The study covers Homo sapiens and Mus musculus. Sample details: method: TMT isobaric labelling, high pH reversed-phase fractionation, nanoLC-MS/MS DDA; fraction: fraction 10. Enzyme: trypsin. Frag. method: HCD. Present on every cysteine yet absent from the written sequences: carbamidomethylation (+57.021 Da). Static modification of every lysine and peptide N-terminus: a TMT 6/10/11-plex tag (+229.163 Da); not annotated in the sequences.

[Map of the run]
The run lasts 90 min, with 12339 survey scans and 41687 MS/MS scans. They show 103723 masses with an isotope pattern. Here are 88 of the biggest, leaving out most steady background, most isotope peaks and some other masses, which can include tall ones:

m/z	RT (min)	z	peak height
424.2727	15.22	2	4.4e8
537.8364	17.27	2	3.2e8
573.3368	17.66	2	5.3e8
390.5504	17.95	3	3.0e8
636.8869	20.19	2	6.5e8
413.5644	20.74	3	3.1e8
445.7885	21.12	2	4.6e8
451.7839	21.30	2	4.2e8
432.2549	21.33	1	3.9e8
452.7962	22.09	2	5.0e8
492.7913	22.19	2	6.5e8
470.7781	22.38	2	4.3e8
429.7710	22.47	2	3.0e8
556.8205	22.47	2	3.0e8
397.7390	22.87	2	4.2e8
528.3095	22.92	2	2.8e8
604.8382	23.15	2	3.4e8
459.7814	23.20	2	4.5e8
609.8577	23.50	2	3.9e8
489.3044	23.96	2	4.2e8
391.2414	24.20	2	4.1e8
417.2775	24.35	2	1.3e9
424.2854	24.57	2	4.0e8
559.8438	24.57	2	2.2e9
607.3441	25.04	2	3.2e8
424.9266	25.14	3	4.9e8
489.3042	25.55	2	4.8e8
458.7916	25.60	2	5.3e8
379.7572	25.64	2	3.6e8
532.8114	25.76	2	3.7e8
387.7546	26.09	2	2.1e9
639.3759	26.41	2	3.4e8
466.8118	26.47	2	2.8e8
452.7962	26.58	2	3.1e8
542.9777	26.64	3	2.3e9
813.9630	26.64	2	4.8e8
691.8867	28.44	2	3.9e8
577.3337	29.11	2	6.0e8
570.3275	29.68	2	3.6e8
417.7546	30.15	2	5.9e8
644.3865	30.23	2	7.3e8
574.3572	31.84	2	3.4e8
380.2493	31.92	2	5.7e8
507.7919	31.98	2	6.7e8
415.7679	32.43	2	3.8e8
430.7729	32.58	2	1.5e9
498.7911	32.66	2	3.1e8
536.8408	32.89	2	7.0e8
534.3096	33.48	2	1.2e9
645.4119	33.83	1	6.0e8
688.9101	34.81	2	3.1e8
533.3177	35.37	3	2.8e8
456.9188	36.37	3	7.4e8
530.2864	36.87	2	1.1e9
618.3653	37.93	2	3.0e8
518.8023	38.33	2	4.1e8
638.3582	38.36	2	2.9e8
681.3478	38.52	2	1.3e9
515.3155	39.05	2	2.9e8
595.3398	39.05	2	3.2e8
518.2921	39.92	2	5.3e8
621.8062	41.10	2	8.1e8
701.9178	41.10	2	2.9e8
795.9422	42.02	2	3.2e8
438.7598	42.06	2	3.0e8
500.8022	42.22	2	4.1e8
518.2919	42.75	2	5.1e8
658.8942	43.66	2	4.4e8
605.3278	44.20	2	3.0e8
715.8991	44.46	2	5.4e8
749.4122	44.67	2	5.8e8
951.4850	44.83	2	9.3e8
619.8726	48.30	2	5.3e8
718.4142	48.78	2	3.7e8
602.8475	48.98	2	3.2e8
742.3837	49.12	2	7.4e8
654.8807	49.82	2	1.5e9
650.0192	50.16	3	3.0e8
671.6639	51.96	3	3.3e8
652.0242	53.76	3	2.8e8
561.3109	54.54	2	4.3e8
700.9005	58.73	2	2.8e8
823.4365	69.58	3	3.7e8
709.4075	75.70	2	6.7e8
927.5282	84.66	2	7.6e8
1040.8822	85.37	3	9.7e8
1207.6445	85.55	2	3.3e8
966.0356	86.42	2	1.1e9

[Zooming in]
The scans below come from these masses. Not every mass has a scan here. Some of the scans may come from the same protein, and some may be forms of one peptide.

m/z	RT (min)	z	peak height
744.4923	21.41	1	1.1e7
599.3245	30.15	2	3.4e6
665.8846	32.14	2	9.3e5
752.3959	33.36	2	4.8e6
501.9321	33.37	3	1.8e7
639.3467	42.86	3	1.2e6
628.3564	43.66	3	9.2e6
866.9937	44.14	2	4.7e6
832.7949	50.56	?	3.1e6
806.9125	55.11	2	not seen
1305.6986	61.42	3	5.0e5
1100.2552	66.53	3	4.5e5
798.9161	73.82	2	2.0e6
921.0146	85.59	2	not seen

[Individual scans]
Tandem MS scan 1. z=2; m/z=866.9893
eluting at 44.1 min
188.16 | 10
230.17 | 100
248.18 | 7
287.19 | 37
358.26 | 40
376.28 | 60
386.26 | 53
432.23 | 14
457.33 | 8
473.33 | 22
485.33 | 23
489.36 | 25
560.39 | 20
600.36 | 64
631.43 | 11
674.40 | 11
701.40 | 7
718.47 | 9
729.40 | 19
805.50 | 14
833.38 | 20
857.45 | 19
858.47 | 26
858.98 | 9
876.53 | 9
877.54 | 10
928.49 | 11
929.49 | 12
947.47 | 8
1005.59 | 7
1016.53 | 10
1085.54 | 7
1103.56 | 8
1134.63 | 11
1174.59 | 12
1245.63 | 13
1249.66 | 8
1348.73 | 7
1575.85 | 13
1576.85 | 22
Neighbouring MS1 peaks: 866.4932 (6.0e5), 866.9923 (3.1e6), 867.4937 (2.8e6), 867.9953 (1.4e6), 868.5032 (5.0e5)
Candidates: {"GVVDEQASSAALK": 0.90}
Source protein: Protein phosphatase 1 regulatory subunit 21 (Ppp1r21, Q3TDD9)
Annotation: 230.17 is cleaved tag, 600.36 is b4, 376.28 is y1, 386.26 is b2, 358.26 is a2, 287.19 is b1, 489.36 is y2, 485.33 is b3, 560.39 is y3, 857.45 is b6, 729.40 is b5, 805.50 is y6, 929.49 is b7 iso1, 928.49 is b7, 631.43 is y4, 877.54 is y7 iso1, 876.53 is y7, 718.47 is y5, 457.33 is a3, 701.40 is a5

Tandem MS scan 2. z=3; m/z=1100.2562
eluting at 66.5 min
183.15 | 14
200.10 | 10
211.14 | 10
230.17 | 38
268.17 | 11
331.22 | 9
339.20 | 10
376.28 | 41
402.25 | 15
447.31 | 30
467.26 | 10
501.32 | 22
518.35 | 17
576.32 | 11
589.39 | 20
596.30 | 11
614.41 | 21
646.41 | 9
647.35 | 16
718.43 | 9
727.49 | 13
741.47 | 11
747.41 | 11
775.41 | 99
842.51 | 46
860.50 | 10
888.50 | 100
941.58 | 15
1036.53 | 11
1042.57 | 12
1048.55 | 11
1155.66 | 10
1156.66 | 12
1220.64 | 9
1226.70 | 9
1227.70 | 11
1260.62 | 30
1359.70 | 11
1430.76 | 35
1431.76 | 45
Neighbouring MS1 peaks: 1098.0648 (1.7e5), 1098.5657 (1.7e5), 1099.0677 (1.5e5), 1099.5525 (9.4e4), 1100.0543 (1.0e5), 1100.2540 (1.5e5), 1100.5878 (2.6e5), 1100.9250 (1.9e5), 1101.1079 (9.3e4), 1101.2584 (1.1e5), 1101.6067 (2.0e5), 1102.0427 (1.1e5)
Candidates: {"GTTSAQLPGLAQENATVPIASSQEEAAAK": 0.98}
Source protein: Protein phosphatase 1 regulatory subunit 21 (Ppp1r21, Q3TDD9)
Annotation: 888.50 is b7, 775.41 is b6, 1431.76 is y12 iso1, 376.28 is y1, 230.17 is cleaved tag, 1430.76 is y12, 447.31 is y2, 501.32 is y3-17, 589.39 is y4, 518.35 is y3, 647.35 is b5, 183.15 is int. LP-28, 1156.66 is b10 iso1, 1042.57 is b9, 747.41 is a6, 576.32 is b4, 596.30 is int. PGLAQE, 1227.70 is b11 iso1, 268.17 is int. LPG, 860.50 is a7, 211.14 is int. LP, 200.10 is int. AQ, 467.26 is int. PGLAQ, 1155.66 is b10, 339.20 is int. QLP, 1226.70 is b11, 718.43 is y5, 1220.64 is y10

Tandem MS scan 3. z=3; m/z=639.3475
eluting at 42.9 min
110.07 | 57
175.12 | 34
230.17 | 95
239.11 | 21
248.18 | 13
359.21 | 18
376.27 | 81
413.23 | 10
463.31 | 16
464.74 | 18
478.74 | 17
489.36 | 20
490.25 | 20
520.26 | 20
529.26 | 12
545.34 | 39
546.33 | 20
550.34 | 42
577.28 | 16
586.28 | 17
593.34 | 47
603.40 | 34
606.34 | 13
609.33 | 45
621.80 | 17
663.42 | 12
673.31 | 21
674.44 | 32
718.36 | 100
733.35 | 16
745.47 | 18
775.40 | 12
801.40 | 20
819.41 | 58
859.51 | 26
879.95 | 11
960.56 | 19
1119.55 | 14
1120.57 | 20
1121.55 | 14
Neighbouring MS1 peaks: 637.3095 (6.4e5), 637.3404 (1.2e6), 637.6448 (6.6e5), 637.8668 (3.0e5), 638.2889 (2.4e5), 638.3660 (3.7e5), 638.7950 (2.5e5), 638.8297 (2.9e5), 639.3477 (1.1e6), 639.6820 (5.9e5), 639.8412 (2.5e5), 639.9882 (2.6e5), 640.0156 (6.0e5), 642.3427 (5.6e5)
Candidates: {"EMIDTHTNAANIK": 0.99}
Source protein: Zinc finger protein 62 (Zfp62, Q8C827)
Annotation: 718.36 is b4, 230.17 is cleaved tag, 376.27 is y1, 819.41 is b5, 110.07 is imm H, 603.40 is y3, 674.44 is y4, 859.51 is y6, 239.11 is int. TH, 489.36 is y2, 520.26 is b7-18(2+), 801.40 is b5-18, 490.25 is b2, 960.56 is y7, 359.21 is b1, 745.47 is y5, 586.28 is b8(2+), 478.74 is b6(2+), 621.80 is b9(2+), 577.28 is b8-18(2+), 529.26 is b7(2+)

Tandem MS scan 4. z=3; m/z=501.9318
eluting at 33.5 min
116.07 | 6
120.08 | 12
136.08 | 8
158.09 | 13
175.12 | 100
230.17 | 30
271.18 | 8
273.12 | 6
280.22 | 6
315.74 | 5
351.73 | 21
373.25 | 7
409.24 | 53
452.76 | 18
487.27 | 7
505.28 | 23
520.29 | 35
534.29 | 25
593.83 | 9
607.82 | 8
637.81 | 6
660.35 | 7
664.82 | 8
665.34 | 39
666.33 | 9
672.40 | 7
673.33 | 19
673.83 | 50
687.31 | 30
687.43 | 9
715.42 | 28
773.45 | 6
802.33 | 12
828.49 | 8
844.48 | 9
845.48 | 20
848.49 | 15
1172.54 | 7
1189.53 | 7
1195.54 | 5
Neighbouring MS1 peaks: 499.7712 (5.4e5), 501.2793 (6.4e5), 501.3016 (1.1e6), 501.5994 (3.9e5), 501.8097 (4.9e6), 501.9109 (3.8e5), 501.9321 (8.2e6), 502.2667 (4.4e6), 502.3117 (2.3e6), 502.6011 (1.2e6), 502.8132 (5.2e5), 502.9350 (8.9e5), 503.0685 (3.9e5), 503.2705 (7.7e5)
Candidates: {"KDDSYFDR": 0.99}
Source protein: Nuclear receptor coactivator 5 (Ncoa5, Q91W39)
Annotation: 175.12 is y1, 409.24 is b3(2+), 665.34 is b7(2+), 687.31 is y5, 230.17 is cleaved tag, 534.29 is b5(2+), 351.73 is b2(2+), 452.76 is b4(2+), 158.09 is y1-17, 120.08 is imm F, 802.33 is y6, 607.82 is b6(2+), 136.08 is imm Y, 273.12 is y2-17

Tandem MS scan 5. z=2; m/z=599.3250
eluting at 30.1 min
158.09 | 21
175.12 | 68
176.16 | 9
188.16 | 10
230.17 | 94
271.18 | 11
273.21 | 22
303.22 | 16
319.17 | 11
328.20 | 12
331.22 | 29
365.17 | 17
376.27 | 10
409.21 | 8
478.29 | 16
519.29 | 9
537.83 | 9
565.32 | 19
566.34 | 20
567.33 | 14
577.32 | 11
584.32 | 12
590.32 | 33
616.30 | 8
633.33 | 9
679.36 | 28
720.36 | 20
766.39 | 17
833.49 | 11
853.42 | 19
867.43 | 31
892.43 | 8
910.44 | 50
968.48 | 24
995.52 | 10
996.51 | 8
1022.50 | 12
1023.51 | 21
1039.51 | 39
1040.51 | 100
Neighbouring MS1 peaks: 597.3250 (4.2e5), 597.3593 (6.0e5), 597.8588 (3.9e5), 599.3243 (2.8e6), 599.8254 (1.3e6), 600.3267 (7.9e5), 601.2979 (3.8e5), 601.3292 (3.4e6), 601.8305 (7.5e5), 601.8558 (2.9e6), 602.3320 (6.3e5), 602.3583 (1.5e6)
Candidates: {"TFSNSSGLR": 0.99}
Source protein: Zinc finger protein 62 (Zfp62, Q8C827)
Annotation: 230.17 is cleaved tag, 175.12 is y1, 910.44 is b7, 590.32 is p-18(2+), 867.43 is y8, 331.22 is b1, 679.36 is b4, 158.09 is y1-17, 720.36 is y7, 853.42 is b6, 565.32 is b3, 766.39 is b5, 303.22 is a1, 478.29 is b2, 328.20 is y3-17, 271.18 is y2-17, 519.29 is y5, 633.33 is y6, 892.43 is b7-18, 616.30 is y6-17

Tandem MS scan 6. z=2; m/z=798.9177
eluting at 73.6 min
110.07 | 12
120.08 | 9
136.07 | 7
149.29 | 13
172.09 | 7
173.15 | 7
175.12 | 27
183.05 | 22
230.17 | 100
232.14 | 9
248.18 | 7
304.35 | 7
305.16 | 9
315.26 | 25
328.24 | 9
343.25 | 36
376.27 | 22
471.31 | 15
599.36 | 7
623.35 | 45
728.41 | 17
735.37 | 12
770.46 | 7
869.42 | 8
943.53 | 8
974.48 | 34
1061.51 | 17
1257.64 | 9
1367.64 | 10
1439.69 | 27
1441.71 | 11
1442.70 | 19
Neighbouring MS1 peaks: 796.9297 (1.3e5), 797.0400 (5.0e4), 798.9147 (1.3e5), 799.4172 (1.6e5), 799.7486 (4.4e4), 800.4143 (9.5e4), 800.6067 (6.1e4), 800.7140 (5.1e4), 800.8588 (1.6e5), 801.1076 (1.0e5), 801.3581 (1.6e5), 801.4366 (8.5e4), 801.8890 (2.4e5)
Candidates: {"LQQEMDSLTFR": 0.99}
Source protein: Protein phosphatase 1 regulatory subunit 21 (Ppp1r21, Q3TDD9)
Annotation: 230.17 is cleaved tag, 623.35 is y5, 343.25 is b1, 974.48 is b6, 175.12 is y1, 315.26 is a1, 728.41 is b4, 1061.51 is b7, 471.31 is b2, 120.08 is imm F, 1257.64 is b9-18, 305.16 is y2-17, 869.42 is y7, 599.36 is b3

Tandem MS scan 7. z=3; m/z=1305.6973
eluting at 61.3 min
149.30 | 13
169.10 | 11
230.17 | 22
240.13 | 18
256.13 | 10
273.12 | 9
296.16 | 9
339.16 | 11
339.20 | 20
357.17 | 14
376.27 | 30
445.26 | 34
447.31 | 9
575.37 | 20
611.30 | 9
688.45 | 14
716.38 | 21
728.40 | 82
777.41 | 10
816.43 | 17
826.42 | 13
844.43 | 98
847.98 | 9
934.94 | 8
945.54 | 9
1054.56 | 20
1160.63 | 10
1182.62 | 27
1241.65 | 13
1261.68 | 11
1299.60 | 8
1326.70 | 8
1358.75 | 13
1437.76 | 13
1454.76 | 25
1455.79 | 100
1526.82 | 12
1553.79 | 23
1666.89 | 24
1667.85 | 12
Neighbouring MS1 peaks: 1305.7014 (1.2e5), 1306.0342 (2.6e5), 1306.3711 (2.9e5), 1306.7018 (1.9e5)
Candidates: {"SQPSSQPLQSGQVLPSATPTPAAPPTSQQELQAK": 0.99}
Source protein: Nuclear receptor coactivator 5 (Ncoa5, Q91W39)
Annotation: 1455.79 is y11, 844.43 is b6, 728.40 is y11(2+), 445.26 is b2, 376.27 is y1, 1182.62 is b9, 1454.76 is b12, 1666.89 is b14, 1553.79 is b13, 230.17 is cleaved tag, 716.38 is b5, 339.20 is int. QPL, 1054.56 is b8, 575.37 is y3, 240.13 is int. PAA, 816.43 is a6, 357.17 is int. PSAT, 688.45 is y4, 826.42 is b6-18, 1358.75 is y10, 1526.82 is y12, 169.10 is int. PA, 1261.68 is y9, 1160.63 is y8, 256.13 is int. PSA, 945.54 is y6, 273.12 is int. QSG, 296.16 is int. PTP, 847.98 is y14(2+), 447.31 is y2, 1326.70 is b11

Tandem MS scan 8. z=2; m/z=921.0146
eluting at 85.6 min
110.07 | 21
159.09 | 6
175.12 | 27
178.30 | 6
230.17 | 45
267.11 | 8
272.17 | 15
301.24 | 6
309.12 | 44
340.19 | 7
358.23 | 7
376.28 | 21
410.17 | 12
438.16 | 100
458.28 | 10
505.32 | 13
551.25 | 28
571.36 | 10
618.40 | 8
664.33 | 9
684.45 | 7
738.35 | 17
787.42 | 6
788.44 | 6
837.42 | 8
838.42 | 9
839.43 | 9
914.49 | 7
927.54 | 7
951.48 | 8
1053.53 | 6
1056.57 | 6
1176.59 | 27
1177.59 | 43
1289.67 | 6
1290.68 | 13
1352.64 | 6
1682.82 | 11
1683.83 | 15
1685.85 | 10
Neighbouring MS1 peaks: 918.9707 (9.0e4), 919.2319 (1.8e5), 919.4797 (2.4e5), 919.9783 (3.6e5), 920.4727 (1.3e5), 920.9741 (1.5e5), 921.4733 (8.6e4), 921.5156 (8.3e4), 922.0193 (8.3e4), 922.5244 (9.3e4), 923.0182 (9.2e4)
Candidates: {"VELLQDELALSEPR": 0.90}
Source protein: Protein phosphatase 1 regulatory subunit 21 (Ppp1r21, Q3TDD9)
Annotation: 230.17 is cleaved tag, 175.12 is y1, 272.17 is y2, 458.28 is b2, 571.36 is b3, 684.45 is b4, 914.49 is y8, 927.54 is b6, 301.24 is a1, 1056.57 is b7

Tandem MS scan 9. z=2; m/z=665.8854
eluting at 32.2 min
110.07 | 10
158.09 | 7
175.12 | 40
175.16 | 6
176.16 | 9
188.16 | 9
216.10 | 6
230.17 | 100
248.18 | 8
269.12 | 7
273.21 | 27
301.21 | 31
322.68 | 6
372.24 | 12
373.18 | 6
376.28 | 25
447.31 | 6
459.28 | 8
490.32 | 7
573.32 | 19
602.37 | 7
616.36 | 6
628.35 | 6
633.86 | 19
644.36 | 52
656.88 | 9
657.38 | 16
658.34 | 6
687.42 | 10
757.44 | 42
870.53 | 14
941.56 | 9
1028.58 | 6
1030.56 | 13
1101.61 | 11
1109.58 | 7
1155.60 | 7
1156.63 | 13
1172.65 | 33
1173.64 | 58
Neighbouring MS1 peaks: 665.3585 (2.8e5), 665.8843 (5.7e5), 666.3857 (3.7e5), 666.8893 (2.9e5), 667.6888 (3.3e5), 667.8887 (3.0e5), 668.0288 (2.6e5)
Candidates: {"AASNAILASQR": 0.99}
Source protein: E3 ubiquitin-protein ligase DTX1 (Dtx1, Q61010)
Annotation: 230.17 is cleaved tag, 644.36 is b5, 757.44 is b6, 175.12 is y1, 301.21 is b1, 273.21 is a1, 573.32 is b4, 657.38 is p-17(2+), 870.53 is b7, 1030.56 is y10, 1156.63 is b10, 372.24 is b2, 687.42 is y6, 941.56 is b8, 656.88 is p-18(2+), 459.28 is b3, 158.09 is y1-17, 373.18 is y3-17, 216.10 is int. SQ, 1028.58 is b9

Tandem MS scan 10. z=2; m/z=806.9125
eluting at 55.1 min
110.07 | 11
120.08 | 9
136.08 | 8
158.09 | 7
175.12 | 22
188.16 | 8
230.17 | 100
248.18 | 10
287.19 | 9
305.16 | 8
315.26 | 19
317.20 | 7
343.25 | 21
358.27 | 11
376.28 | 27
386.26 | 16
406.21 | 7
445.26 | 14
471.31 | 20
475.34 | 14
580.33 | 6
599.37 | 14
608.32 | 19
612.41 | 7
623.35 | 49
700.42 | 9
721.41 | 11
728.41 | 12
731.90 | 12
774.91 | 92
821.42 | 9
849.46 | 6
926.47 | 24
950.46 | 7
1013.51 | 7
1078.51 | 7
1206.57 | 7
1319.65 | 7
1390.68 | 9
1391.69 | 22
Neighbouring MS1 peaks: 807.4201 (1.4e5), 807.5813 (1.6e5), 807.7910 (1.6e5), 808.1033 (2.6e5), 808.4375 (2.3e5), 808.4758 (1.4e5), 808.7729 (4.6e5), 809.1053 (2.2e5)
Relative to scan 6, the neutral mass is about 15.99 Da heavier. Shared peaks include that scan's b1, b2, b3, b4, y1 and y5.
Candidates: {"LQQEM[+15.9949]DSLTFR": 0.99}
Source protein: Protein phosphatase 1 regulatory subunit 21 (Ppp1r21, Q3TDD9)
Annotation: 230.17 is cleaved tag, 774.91 is p-64(2+), 623.35 is y5, 926.47 is b6-64, 175.12 is y1, 343.25 is b1, 471.31 is b2, 315.26 is a1, 599.37 is b3, 728.41 is b4, 700.42 is a4, 120.08 is imm F, 305.16 is y2-17, 158.09 is y1-17, 1206.57 is y10-64, 1013.51 is b7-64, 406.21 is y3-17, 950.46 is y8-64

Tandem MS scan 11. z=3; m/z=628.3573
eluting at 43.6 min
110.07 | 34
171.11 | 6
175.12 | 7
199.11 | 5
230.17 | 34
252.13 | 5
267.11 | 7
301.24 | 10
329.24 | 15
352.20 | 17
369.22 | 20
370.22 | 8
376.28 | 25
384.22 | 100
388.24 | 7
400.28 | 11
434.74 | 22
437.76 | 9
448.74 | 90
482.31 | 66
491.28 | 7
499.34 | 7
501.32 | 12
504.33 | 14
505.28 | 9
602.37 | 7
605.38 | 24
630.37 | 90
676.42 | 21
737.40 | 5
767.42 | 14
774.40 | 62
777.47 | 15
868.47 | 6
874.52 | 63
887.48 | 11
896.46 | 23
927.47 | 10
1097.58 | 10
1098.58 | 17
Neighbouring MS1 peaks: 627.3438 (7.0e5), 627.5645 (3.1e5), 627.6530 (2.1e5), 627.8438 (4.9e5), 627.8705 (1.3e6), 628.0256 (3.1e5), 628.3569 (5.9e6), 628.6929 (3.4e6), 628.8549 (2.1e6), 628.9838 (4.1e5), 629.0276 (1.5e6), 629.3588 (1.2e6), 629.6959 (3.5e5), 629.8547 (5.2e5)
Candidates: {"ASIEHEIPTATQK": 0.99}
Source protein: Protein phosphatase 1 regulatory subunit 21 (Ppp1r21, Q3TDD9)
Annotation: 384.22 is b5(2+), 448.74 is b6(2+), 630.37 is b4, 874.52 is y6, 230.17 is cleaved tag, 110.07 is imm H, 376.28 is y1, 605.38 is y3, 896.46 is b6, 676.42 is y4, 777.47 is y5, 504.33 is y2, 767.42 is b5, 501.32 is b3, 437.76 is y6(2+), 505.28 is b7(2+), 388.24 is b2, 602.37 is a4, 267.11 is int. EH, 171.11 is int. PT-28, 868.47 is a6, 199.11 is int. PT

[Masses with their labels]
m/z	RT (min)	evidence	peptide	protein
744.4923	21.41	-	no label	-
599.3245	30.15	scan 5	TFSNSSGLR	Zfp62
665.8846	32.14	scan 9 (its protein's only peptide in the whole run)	AASNAILASQR	Dtx1 (rests on one peptide)
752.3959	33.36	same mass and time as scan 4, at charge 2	KDDSYFDR	Ncoa5
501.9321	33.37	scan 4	KDDSYFDR	Ncoa5
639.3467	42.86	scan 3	EMIDTHTNAANIK	Zfp62
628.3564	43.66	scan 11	ASIEHEIPTATQK	Ppp1r21
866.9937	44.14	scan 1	GVVDEQASSAALK	Ppp1r21
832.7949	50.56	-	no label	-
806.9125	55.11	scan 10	LQQEM[+15.9949]DSLTFR	Ppp1r21
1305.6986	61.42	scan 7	SQPSSQPLQSGQVLPSATPTPAAPPTSQQELQAK	Ncoa5
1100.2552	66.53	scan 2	GTTSAQLPGLAQENATVPIASSQEEAAAK	Ppp1r21
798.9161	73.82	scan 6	LQQEMDSLTFR	Ppp1r21
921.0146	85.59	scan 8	VELLQDELALSEPR	Ppp1r21

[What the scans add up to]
- Scans 1, 2, 6, 8, 10 and 11: 5 peptides of Protein phosphatase 1 regulatory subunit 21 (Ppp1r21, Q3TDD9). These scans cover residues 30-42, 55-65, 73-86, 449-461 and 606-634 of its 780 residues.
- Scans 3 and 5: 2 peptides of Zinc finger protein 62 (Zfp62, Q8C827). These scans cover residues 65-77 and 279-287 of its 914 residues.
- Scans 4 and 7: 2 peptides of Nuclear receptor coactivator 5 (Ncoa5, Q91W39). These scans cover residues 140-147 and 401-434 of its 579 residues.